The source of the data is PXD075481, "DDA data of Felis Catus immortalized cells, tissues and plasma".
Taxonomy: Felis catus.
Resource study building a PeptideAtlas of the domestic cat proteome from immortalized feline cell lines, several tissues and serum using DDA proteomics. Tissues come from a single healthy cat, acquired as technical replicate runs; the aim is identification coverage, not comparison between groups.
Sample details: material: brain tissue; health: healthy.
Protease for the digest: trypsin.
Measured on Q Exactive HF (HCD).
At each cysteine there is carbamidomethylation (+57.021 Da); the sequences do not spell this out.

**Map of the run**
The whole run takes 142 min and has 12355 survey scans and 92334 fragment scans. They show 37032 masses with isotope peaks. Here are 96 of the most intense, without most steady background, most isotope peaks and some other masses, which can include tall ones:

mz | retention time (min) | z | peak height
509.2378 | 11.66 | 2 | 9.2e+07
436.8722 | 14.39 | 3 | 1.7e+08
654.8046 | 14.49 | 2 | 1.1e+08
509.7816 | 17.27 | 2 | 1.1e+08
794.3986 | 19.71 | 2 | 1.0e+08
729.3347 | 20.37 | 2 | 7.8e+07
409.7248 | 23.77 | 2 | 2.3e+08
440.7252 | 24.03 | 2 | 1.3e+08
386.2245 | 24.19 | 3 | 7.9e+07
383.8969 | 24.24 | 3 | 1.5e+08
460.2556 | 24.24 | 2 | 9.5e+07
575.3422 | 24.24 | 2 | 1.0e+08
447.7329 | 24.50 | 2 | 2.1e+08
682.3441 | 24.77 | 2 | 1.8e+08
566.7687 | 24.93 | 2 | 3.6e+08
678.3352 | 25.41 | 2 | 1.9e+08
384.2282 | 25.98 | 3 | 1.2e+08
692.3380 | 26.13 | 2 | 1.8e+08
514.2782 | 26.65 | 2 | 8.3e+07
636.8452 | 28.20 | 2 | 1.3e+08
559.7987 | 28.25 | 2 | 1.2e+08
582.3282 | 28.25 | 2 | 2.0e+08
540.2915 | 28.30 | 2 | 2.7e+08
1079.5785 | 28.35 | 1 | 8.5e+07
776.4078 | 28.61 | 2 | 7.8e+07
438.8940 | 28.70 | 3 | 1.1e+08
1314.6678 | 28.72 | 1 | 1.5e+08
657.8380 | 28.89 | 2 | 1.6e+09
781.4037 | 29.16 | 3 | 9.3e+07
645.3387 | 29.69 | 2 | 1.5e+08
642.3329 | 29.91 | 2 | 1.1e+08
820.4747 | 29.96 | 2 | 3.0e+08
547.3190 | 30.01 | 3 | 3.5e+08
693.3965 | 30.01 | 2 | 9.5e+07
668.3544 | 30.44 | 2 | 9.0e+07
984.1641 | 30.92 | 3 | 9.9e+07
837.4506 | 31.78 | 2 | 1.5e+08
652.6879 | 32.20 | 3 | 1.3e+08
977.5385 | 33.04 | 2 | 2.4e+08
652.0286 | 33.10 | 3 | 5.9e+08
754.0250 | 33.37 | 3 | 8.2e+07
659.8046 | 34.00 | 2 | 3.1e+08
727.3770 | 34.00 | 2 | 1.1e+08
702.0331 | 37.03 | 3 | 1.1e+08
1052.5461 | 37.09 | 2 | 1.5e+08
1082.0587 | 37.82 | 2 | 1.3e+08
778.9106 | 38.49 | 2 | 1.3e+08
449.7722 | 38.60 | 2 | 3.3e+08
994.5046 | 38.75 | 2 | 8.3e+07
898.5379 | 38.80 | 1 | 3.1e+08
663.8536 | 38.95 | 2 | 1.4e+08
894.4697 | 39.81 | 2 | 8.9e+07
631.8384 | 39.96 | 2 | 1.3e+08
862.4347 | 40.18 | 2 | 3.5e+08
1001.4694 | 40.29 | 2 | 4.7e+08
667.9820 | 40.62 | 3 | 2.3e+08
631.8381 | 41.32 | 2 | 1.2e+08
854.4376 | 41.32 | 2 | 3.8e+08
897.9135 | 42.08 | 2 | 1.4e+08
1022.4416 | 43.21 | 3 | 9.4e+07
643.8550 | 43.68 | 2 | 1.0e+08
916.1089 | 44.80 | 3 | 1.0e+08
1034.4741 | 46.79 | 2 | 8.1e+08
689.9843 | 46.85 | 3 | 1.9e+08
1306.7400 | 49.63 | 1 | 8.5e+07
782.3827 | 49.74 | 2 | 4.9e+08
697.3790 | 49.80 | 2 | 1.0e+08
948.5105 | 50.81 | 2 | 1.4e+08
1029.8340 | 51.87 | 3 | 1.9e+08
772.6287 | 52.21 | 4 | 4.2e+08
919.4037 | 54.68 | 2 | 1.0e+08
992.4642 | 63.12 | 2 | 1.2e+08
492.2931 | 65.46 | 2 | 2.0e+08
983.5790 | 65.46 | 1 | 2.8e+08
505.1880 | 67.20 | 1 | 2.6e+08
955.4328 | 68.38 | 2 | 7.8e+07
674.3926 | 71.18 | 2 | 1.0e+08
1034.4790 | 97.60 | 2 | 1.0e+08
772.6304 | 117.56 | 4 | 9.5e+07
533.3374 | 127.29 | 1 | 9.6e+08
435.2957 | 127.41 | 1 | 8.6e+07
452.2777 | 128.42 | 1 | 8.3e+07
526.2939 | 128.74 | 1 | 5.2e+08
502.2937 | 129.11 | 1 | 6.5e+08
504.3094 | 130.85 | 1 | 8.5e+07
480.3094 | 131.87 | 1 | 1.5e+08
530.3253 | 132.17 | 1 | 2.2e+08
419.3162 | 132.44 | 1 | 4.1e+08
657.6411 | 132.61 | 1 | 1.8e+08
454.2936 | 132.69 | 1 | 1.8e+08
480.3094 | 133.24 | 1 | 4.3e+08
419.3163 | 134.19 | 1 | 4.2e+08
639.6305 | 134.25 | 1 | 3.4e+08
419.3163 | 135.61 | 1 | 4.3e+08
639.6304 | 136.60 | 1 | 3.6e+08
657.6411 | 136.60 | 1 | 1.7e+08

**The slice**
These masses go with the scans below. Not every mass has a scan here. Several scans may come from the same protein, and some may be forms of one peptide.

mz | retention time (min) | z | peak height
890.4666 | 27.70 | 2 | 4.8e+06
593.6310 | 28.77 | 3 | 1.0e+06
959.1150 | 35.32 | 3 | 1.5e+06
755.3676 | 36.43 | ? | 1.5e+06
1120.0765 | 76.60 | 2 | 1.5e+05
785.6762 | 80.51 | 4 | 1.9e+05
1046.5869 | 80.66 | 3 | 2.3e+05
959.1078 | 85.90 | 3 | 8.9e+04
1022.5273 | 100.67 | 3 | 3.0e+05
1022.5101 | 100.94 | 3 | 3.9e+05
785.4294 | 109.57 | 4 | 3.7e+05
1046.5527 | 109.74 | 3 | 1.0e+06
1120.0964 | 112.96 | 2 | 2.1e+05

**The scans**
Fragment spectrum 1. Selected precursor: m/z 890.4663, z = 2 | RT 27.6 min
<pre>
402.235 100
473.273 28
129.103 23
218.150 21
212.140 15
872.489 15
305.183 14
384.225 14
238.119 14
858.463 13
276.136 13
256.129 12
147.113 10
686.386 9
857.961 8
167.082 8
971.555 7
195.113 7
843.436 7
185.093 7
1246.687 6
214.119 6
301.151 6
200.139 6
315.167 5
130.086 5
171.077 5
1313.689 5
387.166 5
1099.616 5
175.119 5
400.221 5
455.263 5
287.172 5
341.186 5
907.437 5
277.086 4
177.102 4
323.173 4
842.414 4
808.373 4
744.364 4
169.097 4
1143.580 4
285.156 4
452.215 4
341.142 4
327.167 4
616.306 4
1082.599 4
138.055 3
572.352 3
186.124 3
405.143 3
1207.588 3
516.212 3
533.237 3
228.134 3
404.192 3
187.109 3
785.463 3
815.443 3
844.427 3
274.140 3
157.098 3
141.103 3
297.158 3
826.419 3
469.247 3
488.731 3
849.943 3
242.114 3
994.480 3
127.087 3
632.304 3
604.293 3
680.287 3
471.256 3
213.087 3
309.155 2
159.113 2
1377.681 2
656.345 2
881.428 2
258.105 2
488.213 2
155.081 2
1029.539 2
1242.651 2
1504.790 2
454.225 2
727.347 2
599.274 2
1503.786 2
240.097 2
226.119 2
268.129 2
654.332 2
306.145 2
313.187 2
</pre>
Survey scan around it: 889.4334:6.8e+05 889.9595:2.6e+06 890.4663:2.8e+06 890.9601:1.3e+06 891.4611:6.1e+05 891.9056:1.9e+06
Peaks accounted for: 147.113 = y1+; 218.150 = y2+; 305.183 = y3+; 402.235 = y4+; 473.273 = y5+; 686.386 = y7+; 785.463 = y8+; 872.489 = y9+; 971.555 = y10+; 1099.616 = y11+; 1246.687 = y12+; 1503.786 = y14+; 276.136 = b2+; 533.237 = b4+; 808.373 = b6+; 907.437 = b7+; 994.480 = b8+; 1207.588 = b10+; 604.293 = b10++; 1377.681 = b12+; 129.103 = y1-H2O+; 130.086 = y1-NH3+; 200.139 = y2-H2O+; 287.172 = y3-H2O+; 384.225 = y4-H2O+; 455.263 = y5-H2O+; 1082.599 = y11-NH3+; 212.140 = b2-CH4SO+; 341.186 = b3-CH4SO+; 387.166 = b3-H2O+; 516.212 = b4-NH3+; 843.436 = b7-CH4SO+; 488.731 = b8-H2O++; 1029.539 = b9-CH4SO+; 1143.580 = b10-CH4SO+; 1242.651 = b11-CH4SO+; 1313.689 = b12-CH4SO+; 857.961 = precursor-CH4SO++; 141.103 = internal AP-CO; 157.098 = internal PS-CO; 159.113 = internal VS-CO; 167.082 = internal PS-H2O; 169.097 = internal AP; 185.093 = internal PS; 186.124 = internal VN-CO; 187.109 = internal VS; 214.119 = internal VN; 228.134 = internal QV; 238.119 = internal APS-H2O; 256.129 = internal APS; 277.086 = internal M[Oxidation]E; 285.156 = internal NVA; 297.158 = internal QVS-H2O; 301.151 = internal SVN; 313.187 = internal VNV; 315.167 = internal QVS; 327.167 = internal APSA; 400.221 = internal VSVN; 404.192 = internal QFQ; 405.143 = internal M[Oxidation]EQ; 858.463 = precursor-CH4SO++ isotope; 1504.790 = y14+ isotope
Assignment: KM[Oxidation]EQFQVSVNVAPSAK isolated at M+1 (prob. 99%)
From: Inter-alpha-trypsin inhibitor heavy chain 4 (ITIH4, A0ABI7XZM6)

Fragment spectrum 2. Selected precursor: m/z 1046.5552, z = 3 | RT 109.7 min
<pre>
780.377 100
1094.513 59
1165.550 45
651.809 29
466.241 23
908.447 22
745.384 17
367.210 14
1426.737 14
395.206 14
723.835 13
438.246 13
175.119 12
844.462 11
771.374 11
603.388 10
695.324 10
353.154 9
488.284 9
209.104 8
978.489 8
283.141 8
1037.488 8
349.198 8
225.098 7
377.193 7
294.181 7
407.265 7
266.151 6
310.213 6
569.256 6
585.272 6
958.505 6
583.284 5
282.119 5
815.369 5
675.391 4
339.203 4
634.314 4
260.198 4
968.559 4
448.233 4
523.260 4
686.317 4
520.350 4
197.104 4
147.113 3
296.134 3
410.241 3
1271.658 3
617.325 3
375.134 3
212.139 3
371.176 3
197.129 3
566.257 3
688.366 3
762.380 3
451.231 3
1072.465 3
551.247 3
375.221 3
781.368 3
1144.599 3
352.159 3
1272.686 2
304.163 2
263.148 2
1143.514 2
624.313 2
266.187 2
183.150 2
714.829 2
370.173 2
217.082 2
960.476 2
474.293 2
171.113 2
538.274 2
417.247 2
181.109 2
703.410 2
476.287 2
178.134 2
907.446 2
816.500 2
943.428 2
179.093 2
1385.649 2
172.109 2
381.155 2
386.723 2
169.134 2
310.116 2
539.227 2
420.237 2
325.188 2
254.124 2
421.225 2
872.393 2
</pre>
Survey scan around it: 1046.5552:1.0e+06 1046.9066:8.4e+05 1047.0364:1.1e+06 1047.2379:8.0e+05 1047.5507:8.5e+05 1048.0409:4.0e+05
Peaks accounted for: 147.113 = y1+; 260.198 = y2+; 375.221 = y3+; 474.293 = y4+; 634.314 = y5+; 844.462 = y7+; 958.505 = y8+; 1144.599 = y10+; 1426.737 = y13+; 217.082 = b2+; 569.256 = b6+; 907.446 = b9+; 978.489 = b10+; 1271.658 = b13+; 551.247 = b6-H2O+; 960.476 = b10-H2O+
Assignment: TDSPPAPIQAPPVILTLPGQSVNPLCVDIK (prob. 90%)
From: Inter-alpha-trypsin inhibitor heavy chain 4 (ITIH4, A0ABI7XZM6)

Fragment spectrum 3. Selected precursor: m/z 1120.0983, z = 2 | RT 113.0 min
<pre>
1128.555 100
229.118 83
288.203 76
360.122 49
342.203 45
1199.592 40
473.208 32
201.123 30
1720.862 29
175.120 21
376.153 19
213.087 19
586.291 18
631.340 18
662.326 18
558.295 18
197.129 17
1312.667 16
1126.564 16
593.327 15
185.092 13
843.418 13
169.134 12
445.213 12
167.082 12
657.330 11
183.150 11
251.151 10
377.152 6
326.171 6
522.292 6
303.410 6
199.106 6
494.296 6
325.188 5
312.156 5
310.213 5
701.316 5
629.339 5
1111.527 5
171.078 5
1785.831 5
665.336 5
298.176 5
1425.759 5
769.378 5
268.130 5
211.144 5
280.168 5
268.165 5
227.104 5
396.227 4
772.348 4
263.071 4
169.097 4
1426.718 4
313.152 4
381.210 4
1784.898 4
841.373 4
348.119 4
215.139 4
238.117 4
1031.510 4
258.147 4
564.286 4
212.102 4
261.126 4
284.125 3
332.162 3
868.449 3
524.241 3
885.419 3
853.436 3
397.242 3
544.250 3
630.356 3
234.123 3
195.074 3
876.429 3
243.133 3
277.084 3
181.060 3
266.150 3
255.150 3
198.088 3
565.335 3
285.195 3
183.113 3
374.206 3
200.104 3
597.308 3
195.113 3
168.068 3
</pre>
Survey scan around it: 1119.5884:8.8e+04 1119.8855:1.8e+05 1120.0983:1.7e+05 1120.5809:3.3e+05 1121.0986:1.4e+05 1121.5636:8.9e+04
Peaks accounted for: 175.120 = y1+; 288.203 = y2+; 631.340 = y5+; 843.418 = y7+; 1031.510 = y9+; 1128.555 = y10+; 1199.592 = y11+; 1312.667 = y12+; 1425.759 = y13+; 229.118 = b2+; 342.203 = b3+; 1111.527 = y10-NH3+; 201.123 = a2+; 167.082 = internal PS-H2O; 169.097 = internal AP; 183.150 = internal LP-CO; 185.092 = internal PS; 199.106 = internal TP; 211.144 = internal LP; 213.087 = internal PD; 261.126 = internal M[Oxidation]L; 263.071 = internal DM[Oxidation]; 326.171 = internal LPD; 360.122 = internal PDM[Oxidation]; 376.153 = internal DM[Oxidation]L; 473.208 = internal LPDM[Oxidation]; 586.291 = internal PDM[Oxidation]LL; 657.330 = internal PDM[Oxidation]LLA
Assignment: DLLLPDM[Oxidation]LLAPSTPDEVDLR (prob. 99%)
From: Inter-alpha-trypsin inhibitor heavy chain 4 (ITIH4, A0ABI7XZM6)

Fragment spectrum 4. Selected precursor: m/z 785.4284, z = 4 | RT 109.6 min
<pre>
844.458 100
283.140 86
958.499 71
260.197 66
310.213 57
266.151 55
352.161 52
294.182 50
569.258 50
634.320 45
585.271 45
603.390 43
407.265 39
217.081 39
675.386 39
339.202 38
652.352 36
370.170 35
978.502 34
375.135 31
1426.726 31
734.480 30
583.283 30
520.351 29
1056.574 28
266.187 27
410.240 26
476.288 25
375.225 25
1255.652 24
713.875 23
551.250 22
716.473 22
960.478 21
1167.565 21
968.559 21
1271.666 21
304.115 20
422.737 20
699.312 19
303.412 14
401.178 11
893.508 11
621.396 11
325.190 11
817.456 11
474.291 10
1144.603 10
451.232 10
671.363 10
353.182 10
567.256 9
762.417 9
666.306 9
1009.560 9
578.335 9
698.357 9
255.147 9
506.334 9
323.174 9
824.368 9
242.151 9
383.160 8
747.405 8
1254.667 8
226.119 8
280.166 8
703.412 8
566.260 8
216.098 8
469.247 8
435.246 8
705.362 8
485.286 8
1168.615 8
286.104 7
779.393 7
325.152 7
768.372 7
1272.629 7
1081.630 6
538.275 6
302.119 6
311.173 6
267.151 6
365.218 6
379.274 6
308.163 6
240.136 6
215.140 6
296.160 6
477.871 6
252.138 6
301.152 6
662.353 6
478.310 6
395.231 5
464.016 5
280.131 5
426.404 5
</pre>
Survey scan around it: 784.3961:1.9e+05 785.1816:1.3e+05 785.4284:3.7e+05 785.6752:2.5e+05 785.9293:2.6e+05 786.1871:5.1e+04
Peaks accounted for: 260.197 = y2+; 375.225 = y3+; 474.291 = y4+; 634.320 = y5+; 747.405 = y6+; 844.458 = y7+; 422.737 = y7++; 958.499 = y8+; 1144.603 = y10+; 1426.726 = y13+; 713.875 = y13++; 217.081 = b2+; 304.115 = b3+; 569.258 = b6+; 666.306 = b7+; 779.393 = b8+; 978.502 = b10+; 1271.666 = b13+; 1254.667 = y11-H2O+; 1255.652 = y11-NH3+; 705.362 = y13-NH3++; 286.104 = b3-H2O+; 383.160 = b4-H2O+; 551.250 = b6-H2O+; 960.478 = b10-H2O+; 266.151 = internal PPA; 283.140 = internal PGQ; 294.182 = internal PPV; 301.152 = internal SVN; 310.213 = internal PVI; 311.173 = internal VNP; 325.190 = internal NPL; 339.202 = internal PIQ; 353.182 = internal SPPA; 365.218 = internal APPV; 370.170 = internal PGQS; 375.135 = internal CVD; 407.265 = internal PPVI; 410.240 = internal APIQ; 476.288 = internal PPAPI; 520.351 = internal PPVIL; 583.283 = internal PGQSVN; 585.271 = internal PLCVD; 621.396 = internal PPVILT; 698.357 = internal PLCVDI
Assignment: TDSPPAPIQAPPVILTLPGQSVNPLCVDIK isolated at M+1 (prob. 99%)
From: Inter-alpha-trypsin inhibitor heavy chain 4 (ITIH4, A0ABI7XZM6)

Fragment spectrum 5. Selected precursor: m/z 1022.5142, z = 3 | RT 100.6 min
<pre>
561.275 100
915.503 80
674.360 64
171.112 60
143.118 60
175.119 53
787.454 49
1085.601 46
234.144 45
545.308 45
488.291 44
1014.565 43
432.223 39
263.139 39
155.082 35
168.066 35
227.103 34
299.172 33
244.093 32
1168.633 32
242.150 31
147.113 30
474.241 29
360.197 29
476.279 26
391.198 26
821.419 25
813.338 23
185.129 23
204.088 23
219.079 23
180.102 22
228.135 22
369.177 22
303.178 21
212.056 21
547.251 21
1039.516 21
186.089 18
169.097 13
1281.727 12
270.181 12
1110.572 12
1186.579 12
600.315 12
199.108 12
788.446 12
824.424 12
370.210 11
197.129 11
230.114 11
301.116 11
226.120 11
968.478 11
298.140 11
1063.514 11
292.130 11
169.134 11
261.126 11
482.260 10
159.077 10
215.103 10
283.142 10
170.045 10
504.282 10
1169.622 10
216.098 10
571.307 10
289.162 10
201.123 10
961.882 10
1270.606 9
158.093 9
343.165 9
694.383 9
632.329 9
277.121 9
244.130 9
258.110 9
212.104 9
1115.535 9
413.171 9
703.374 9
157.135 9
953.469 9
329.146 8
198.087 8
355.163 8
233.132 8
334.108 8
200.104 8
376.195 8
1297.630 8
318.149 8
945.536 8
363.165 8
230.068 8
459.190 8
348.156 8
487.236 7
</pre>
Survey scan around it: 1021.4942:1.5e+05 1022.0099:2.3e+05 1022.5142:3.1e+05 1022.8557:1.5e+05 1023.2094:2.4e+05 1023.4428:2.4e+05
Peaks accounted for: 175.119 = y1+; 289.162 = y2+; 360.197 = y3+; 474.241 = y4+; 561.275 = y5+; 674.360 = y6+; 787.454 = y7+; 915.503 = y8+; 1014.565 = y9+; 1085.601 = y10+; 953.469 = y17++; 263.139 = b2+; 391.198 = b4+; 504.282 = b5+; 703.374 = b7+; 158.093 = y1-NH3+; 1281.727 = y12-CH4SO+; 198.087 = internal GGT-H2O; 216.098 = internal GGT; 228.135 = internal VAG; 242.150 = internal AGI; 299.172 = internal GIQ; 301.116 = internal NDA; 318.149 = internal M[Oxidation]AV; 334.108 = internal DAM[Oxidation]; 370.210 = internal AGIQ
Assignment: YVAGIQAQGGTNINDAM[Oxidation]LM[Oxidation]AVQLLSNANR (prob. 99%)
From: Inter-alpha-trypsin inhibitor heavy chain 4 (ITIH4, A0ABI7XZM6)

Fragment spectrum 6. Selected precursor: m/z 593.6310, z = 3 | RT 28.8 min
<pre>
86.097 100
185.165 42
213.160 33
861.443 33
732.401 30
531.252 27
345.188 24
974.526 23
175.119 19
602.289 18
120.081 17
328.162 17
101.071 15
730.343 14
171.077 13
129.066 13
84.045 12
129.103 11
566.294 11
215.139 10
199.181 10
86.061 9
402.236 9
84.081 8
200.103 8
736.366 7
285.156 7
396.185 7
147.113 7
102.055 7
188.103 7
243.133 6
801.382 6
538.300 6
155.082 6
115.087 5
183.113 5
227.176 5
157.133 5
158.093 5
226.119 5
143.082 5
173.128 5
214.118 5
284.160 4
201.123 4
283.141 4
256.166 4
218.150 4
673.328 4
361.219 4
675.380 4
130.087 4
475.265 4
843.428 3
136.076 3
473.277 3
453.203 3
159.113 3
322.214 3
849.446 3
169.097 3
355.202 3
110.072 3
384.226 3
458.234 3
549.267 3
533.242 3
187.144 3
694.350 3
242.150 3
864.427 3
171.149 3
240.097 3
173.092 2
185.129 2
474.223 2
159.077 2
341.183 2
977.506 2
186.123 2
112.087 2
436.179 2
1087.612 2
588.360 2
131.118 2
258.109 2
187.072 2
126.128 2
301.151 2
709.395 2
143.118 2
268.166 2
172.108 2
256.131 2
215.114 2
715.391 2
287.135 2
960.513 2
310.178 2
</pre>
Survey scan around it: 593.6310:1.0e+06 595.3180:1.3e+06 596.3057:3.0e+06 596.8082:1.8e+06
Peaks accounted for: 147.113 = y1+; 218.150 = y2+; 402.236 = y4+; 473.277 = y5+; 533.242 = b4+; 129.103 = y1-H2O+; 130.087 = y1-NH3+; 201.123 = y2-NH3+; 384.226 = y4-H2O+; 341.183 = b3-CH4SO+; 84.045 = imm E-H2O; 84.081 = imm K-NH3; 101.071 = imm Q; 102.055 = imm E; 120.081 = imm F
Assignment: KM[Oxidation]EQFQVSVNVAPSAK (prob. 90%)
From: Inter-alpha-trypsin inhibitor heavy chain 4 (ITIH4, A0ABI7XZM6)
Apparently also in the isolation window: VLIEGSINSVR/2 at m/z 593.84, with 175.119 = y1+; 213.160 = b2+; 361.219 = y3+; 475.265 = y4+; 675.380 = y6+; 732.401 = y7+; 861.443 = y8+; 974.526 = y9+; 1087.612 = y10+

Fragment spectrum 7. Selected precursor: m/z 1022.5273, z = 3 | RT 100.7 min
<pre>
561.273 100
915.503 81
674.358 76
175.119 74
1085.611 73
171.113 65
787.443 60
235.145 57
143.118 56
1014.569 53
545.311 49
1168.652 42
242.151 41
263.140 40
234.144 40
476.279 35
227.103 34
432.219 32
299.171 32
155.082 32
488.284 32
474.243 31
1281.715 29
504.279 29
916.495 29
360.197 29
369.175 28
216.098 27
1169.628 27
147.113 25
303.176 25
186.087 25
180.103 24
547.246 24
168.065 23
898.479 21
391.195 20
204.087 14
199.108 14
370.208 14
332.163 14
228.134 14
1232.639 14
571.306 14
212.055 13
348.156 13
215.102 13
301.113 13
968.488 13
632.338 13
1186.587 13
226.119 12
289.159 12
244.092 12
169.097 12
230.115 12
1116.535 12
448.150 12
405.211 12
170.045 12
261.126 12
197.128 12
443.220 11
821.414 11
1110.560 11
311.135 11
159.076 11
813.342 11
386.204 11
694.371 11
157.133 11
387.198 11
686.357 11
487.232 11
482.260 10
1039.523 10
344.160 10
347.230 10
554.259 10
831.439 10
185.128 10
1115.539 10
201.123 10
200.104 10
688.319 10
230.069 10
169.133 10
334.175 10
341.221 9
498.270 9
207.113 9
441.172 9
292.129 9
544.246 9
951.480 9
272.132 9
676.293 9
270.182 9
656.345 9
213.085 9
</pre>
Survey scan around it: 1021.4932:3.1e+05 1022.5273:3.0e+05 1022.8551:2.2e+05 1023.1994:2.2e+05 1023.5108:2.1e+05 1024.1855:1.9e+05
The same precursor as scan 5 and at about the same time. Recurring here: scan 5's y3+, y4+, y5+, y6+, y7+, y8+, y9+ and y10+.
Peaks accounted for: 175.119 = y1+; 289.159 = y2+; 360.197 = y3+; 474.243 = y4+; 561.273 = y5+; 674.358 = y6+; 787.443 = y7+; 915.503 = y8+; 1014.569 = y9+; 1085.611 = y10+; 1232.639 = y11+; 263.140 = b2+; 334.175 = b3+; 391.195 = b4+; 504.279 = b5+; 632.338 = b6+; 831.439 = b8+; 272.132 = y2-NH3+; 544.246 = y5-NH3+; 656.345 = y6-H2O+; 898.479 = y8-NH3+; 686.357 = b7-NH3+; 235.145 = a2+; 216.098 = internal GGT; 228.134 = internal VAG; 242.151 = internal AGI; 299.171 = internal GIQ; 301.113 = internal NDA; 332.163 = internal AM[Oxidation]L; 341.221 = internal VQL; 370.208 = internal AGIQ; 386.204 = internal GTNI; 448.150 = internal NDAM[Oxidation]
Assignment: YVAGIQAQGGTNINDAM[Oxidation]LM[Oxidation]AVQLLSNANR (prob. 99%)
From: Inter-alpha-trypsin inhibitor heavy chain 4 (ITIH4, A0ABI7XZM6)

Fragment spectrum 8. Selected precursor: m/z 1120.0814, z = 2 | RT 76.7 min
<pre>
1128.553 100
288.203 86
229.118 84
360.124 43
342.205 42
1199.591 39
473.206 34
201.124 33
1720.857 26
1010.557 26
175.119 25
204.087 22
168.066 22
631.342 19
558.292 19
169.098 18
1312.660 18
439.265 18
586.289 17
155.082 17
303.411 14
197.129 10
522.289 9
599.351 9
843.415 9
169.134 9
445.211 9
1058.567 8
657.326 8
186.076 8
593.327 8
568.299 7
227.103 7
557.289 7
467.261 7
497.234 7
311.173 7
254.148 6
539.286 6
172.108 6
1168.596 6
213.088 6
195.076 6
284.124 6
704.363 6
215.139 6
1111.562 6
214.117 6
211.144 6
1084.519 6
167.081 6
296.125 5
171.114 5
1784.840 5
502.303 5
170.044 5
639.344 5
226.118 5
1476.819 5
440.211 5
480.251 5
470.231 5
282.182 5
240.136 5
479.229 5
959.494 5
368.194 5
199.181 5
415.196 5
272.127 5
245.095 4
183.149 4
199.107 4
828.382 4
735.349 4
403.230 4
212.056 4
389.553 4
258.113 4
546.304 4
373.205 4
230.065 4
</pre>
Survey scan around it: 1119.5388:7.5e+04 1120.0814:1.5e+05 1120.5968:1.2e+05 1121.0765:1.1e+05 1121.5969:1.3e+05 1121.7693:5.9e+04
Same precursor as scan 3, but 36 min earlier. Recurring here: scan 3's b2+, b3+, y1+, y2+, y5+, y7+, y10+ and y11+.
Peaks accounted for: 175.119 = y1+; 288.203 = y2+; 403.230 = y3+; 502.303 = y4+; 631.342 = y5+; 843.415 = y7+; 1128.553 = y10+; 1199.591 = y11+; 229.118 = b2+; 342.205 = b3+; 201.124 = a2+; 1111.562 = precursor-NH3++; 169.098 = internal AP; 171.114 = internal TP-CO; 183.149 = internal LP-CO; 199.107 = internal TP; 211.144 = internal LP; 213.088 = internal PD; 282.182 = internal LAP; 360.124 = internal PDM[Oxidation]; 473.206 = internal LPDM[Oxidation]; 586.289 = internal PDM[Oxidation]LL; 657.326 = internal PDM[Oxidation]LLA
Assignment: DLLLPDM[Oxidation]LLAPSTPDEVDLR (prob. 99%)
From: Inter-alpha-trypsin inhibitor heavy chain 4 (ITIH4, A0ABI7XZM6)

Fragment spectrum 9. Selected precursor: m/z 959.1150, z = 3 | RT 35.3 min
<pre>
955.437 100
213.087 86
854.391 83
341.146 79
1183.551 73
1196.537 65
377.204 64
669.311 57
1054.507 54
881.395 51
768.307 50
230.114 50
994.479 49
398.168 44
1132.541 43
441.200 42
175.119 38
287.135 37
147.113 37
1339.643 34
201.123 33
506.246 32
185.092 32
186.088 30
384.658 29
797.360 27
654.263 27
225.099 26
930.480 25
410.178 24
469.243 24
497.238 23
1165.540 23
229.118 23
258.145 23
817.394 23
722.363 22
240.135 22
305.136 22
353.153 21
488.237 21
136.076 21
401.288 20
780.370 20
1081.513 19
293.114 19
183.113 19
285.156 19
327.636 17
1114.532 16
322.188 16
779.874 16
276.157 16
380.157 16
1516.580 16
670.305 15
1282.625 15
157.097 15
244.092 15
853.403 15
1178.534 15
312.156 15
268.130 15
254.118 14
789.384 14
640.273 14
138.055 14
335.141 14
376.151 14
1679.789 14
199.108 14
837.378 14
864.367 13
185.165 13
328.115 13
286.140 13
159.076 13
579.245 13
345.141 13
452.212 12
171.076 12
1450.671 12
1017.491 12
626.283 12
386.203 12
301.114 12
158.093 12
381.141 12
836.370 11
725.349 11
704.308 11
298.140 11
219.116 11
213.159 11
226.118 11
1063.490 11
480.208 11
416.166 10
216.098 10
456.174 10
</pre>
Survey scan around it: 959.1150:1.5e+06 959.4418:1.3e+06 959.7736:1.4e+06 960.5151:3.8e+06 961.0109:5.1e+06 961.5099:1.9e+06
Peaks accounted for: 147.113 = y1+; 276.157 = y2+; 377.204 = y3+; 506.246 = y4+; 669.311 = y5+; 797.360 = y6+; 854.391 = y7+; 955.437 = y8+; 1054.507 = y9+; 1183.551 = y10+; 1282.625 = y11+; 1339.643 = y12+; 1679.789 = y15+; 225.099 = b2+; 353.153 = b3+; 410.178 = b4+; 254.118 = b5++; 654.263 = b6+; 327.636 = b6++; 768.307 = b7+; 384.658 = b7++; 881.395 = b8+; 441.200 = b8++; 994.479 = b9+; 1081.513 = b10+; 1196.537 = b11+; 258.145 = y2-H2O+; 488.237 = y4-H2O+; 836.370 = y7-H2O+; 1165.540 = y10-H2O+; 1450.671 = y13-NH3+; 725.349 = y13-H2O++; 335.141 = b3-H2O+; 704.308 = b7-CH4SO+; 376.151 = b7-NH3++; 817.394 = b8-CH4SO+; 864.367 = b8-NH3+; 930.480 = b9-CH4SO+; 1063.490 = b10-H2O+; 1132.541 = b11-CH4SO+; 1178.534 = b11-H2O+; 853.403 = a8+; 157.097 = internal GV; 158.093 = internal QG-CO; 159.076 = internal TG; 183.113 = internal LS-H2O; 185.092 = internal DP-CO; 186.088 = internal QG; 201.123 = internal LS; 213.087 = internal DP; 216.098 = internal SQ; 229.118 = internal VE; 244.092 = internal DQ; 268.130 = internal GVE-H2O; 285.156 = internal QGV; 286.140 = internal GVE; 287.135 = internal TGQ; 293.114 = internal YE; 301.114 = internal DQG; 328.115 = internal DPD; 341.146 = internal PDQ; 386.203 = internal VTGQ; 398.168 = internal PDQG; 456.174 = internal DPDQ; 497.238 = internal PDQGV; 626.283 = internal PDQGVE; 136.076 = imm Y
Assignment: HSQGPM[Oxidation]NLLSDPDQGVEVTGQYETEK (prob. 99%)
From: Inter-alpha-trypsin inhibitor heavy chain 4 (ITIH4, A0ABI7XZM6)

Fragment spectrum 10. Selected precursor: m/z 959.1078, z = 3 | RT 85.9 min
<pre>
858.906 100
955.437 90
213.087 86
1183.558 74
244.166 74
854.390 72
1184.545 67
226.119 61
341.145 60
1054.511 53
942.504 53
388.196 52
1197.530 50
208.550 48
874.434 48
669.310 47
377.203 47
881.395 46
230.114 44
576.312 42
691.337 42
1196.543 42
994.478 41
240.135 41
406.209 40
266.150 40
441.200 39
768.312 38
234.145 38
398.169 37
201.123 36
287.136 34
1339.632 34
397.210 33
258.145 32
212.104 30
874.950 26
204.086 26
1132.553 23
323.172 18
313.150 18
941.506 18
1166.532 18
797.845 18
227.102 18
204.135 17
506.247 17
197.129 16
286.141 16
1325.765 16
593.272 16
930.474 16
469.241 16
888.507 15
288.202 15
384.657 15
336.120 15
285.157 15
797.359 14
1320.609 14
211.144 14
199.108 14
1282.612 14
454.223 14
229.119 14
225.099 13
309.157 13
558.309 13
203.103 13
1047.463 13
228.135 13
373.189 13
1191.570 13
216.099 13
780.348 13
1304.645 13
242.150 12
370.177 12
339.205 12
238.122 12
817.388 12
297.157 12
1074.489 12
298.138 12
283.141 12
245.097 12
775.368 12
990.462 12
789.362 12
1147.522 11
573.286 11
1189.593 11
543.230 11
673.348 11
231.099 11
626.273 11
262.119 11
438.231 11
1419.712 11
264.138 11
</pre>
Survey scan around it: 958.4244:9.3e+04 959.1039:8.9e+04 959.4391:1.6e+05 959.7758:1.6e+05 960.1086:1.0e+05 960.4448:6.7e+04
Same precursor as scan 9, but 51 min later. The peaks in common include that scan's y5+, y6+, y7+, y8+, y9+, y10+, y11+ and y12+.
Peaks accounted for: 377.203 = y3+; 506.247 = y4+; 669.310 = y5+; 797.359 = y6+; 854.390 = y7+; 955.437 = y8+; 1054.511 = y9+; 1183.558 = y10+; 1282.612 = y11+; 1339.632 = y12+; 225.099 = b2+; 768.312 = b7+; 384.657 = b7++; 881.395 = b8+; 441.200 = b8++; 994.478 = b9+; 1196.543 = b11+; 258.145 = y2-H2O+; 780.348 = y6-NH3+; 1166.532 = y10-NH3+; 283.141 = internal QGP; 285.157 = internal QGV; 286.141 = internal GVE; 287.136 = internal TGQ; 341.145 = internal PDQ; 398.169 = internal PDQG
Assignment: HSQGPM[Oxidation]NLLSDPDQGVEVTGQYETEK (prob. 99%)
From: Inter-alpha-trypsin inhibitor heavy chain 4 (ITIH4, A0ABI7XZM6)

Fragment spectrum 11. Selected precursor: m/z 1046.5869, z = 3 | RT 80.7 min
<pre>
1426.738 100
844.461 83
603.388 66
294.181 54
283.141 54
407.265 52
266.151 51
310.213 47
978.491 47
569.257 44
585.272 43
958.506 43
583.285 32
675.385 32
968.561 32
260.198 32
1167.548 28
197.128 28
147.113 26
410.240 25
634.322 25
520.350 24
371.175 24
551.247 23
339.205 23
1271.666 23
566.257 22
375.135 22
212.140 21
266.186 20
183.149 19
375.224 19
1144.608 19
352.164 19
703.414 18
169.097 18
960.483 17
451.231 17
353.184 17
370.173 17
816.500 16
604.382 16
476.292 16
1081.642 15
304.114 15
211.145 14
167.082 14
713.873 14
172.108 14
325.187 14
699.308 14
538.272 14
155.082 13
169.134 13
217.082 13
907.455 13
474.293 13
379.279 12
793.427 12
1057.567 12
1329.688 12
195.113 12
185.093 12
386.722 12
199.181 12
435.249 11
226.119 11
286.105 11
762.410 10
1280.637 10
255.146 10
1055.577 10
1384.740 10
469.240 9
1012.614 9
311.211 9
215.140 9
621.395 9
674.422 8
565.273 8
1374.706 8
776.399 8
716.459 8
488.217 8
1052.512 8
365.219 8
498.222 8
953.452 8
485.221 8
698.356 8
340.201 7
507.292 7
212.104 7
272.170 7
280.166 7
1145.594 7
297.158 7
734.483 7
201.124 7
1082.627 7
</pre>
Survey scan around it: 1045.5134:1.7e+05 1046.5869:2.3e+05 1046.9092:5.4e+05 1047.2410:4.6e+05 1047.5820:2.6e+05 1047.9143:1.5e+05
Same precursor as scan 2, but 29 min earlier. The peaks in common include that scan's y2+, y3+, y4+, y5+, y7+, y8+, y10+ and y13+.
Peaks accounted for: 147.113 = y1+; 260.198 = y2+; 375.224 = y3+; 474.293 = y4+; 634.322 = y5+; 844.461 = y7+; 958.506 = y8+; 1057.567 = y9+; 1144.608 = y10+; 1329.688 = y12+; 1426.738 = y13+; 713.873 = y13++; 217.082 = b2+; 304.114 = b3+; 498.222 = b5+; 569.257 = b6+; 907.455 = b9+; 978.491 = b10+; 1271.666 = b13+; 1384.740 = b14+; 286.105 = b3-H2O+; 551.247 = b6-H2O+; 960.483 = b10-H2O+; 266.151 = internal PPA; 283.141 = internal PGQ; 294.181 = internal PPV; 297.158 = internal QAP; 310.213 = internal PVI; 325.187 = internal NPL; 339.205 = internal PIQ; 353.184 = internal SPPA; 365.219 = internal APPV; 370.173 = internal PGQS; 371.175 = internal PLC; 375.135 = internal CVD; 407.265 = internal PPVI; 410.240 = internal APIQ; 469.240 = internal PGQSV; 485.221 = internal NPLC; 488.217 = internal LCVD; 507.292 = internal PAPIQ; 520.350 = internal PPVIL; 583.285 = internal PGQSVN; 585.272 = internal PLCVD; 621.395 = internal PPVILT; 698.356 = internal PLCVDI
Assignment: TDSPPAPIQAPPVILTLPGQSVNPLCVDIK (prob. 99%)
From: Inter-alpha-trypsin inhibitor heavy chain 4 (ITIH4, A0ABI7XZM6)

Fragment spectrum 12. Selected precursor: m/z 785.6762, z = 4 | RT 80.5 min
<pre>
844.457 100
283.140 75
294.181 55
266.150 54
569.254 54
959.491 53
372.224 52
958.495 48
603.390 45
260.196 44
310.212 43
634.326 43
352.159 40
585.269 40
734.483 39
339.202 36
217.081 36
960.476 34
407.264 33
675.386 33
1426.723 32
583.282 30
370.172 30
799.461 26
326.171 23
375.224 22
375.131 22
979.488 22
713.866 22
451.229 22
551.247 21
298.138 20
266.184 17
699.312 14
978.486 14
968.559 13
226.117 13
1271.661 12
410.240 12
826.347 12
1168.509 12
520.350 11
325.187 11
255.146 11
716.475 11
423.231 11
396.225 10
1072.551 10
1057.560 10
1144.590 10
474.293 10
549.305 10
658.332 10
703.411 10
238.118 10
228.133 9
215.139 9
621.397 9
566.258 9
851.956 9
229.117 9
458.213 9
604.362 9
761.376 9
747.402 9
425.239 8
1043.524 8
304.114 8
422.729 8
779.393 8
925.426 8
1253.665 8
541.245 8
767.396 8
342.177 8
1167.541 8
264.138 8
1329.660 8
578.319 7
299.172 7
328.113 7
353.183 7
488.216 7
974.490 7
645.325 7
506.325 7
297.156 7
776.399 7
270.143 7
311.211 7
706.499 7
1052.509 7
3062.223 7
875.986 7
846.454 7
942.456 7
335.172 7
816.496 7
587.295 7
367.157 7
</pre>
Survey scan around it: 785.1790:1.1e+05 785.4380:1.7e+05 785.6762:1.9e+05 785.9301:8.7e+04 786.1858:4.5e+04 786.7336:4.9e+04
Peaks accounted for: 260.196 = y2+; 375.224 = y3+; 474.293 = y4+; 634.326 = y5+; 747.402 = y6+; 844.457 = y7+; 422.729 = y7++; 958.495 = y8+; 1057.560 = y9+; 1144.590 = y10+; 1329.660 = y12+; 1426.723 = y13+; 713.866 = y13++; 217.081 = b2+; 304.114 = b3+; 569.254 = b6+; 779.393 = b8+; 978.486 = b10+; 1271.661 = b13+; 551.247 = b6-H2O+; 761.376 = b8-H2O+; 960.476 = b10-H2O+; 1253.665 = b13-H2O+; 266.150 = internal PPA; 283.140 = internal PGQ; 294.181 = internal PPV; 297.156 = internal QAP; 310.212 = internal PVI; 325.187 = internal NPL; 339.202 = internal PIQ; 353.183 = internal SPPA; 370.172 = internal PGQS; 375.131 = internal CVD; 396.225 = internal LPGQ; 407.264 = internal PPVI; 410.240 = internal APIQ; 488.216 = internal LCVD; 520.350 = internal PPVIL; 583.282 = internal PGQSVN; 585.269 = internal PLCVD; 621.397 = internal PPVILT; 423.231 = y7++ isotope; 959.491 = y8+ isotope; 979.488 = b10+ isotope
Assignment: TDSPPAPIQAPPVILTLPGQSVNPLCVDIK isolated at M+2 (prob. 99%)
From: Inter-alpha-trypsin inhibitor heavy chain 4 (ITIH4, A0ABI7XZM6)

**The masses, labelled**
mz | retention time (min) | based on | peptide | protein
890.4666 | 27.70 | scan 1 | KM[Oxidation]EQFQVSVNVAPSAK isolated at M+1 | ITIH4
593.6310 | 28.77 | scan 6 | KM[Oxidation]EQFQVSVNVAPSAK | ITIH4
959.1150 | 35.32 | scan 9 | HSQGPM[Oxidation]NLLSDPDQGVEVTGQYETEK | ITIH4
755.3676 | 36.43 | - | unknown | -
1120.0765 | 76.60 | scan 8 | DLLLPDM[Oxidation]LLAPSTPDEVDLR | ITIH4
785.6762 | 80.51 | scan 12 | TDSPPAPIQAPPVILTLPGQSVNPLCVDIK isolated at M+2 | ITIH4
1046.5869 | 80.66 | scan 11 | TDSPPAPIQAPPVILTLPGQSVNPLCVDIK | ITIH4
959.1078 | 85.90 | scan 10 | HSQGPM[Oxidation]NLLSDPDQGVEVTGQYETEK | ITIH4
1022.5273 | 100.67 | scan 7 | YVAGIQAQGGTNINDAM[Oxidation]LM[Oxidation]AVQLLSNANR | ITIH4
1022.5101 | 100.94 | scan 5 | YVAGIQAQGGTNINDAM[Oxidation]LM[Oxidation]AVQLLSNANR | ITIH4
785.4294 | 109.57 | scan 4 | TDSPPAPIQAPPVILTLPGQSVNPLCVDIK isolated at M+1 | ITIH4
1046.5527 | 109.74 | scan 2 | TDSPPAPIQAPPVILTLPGQSVNPLCVDIK | ITIH4
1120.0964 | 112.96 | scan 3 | DLLLPDM[Oxidation]LLAPSTPDEVDLR | ITIH4

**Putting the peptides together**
- Scans 1, 2, 3, 4, 5, 6, 7, 8, 9, 10, 11 and 12: 5 peptides of Inter-alpha-trypsin inhibitor heavy chain 4 (ITIH4, A0ABI7XZM6). These scans cover residues 179-194, 394-422, 726-745 and 780-835 of its 988 residues.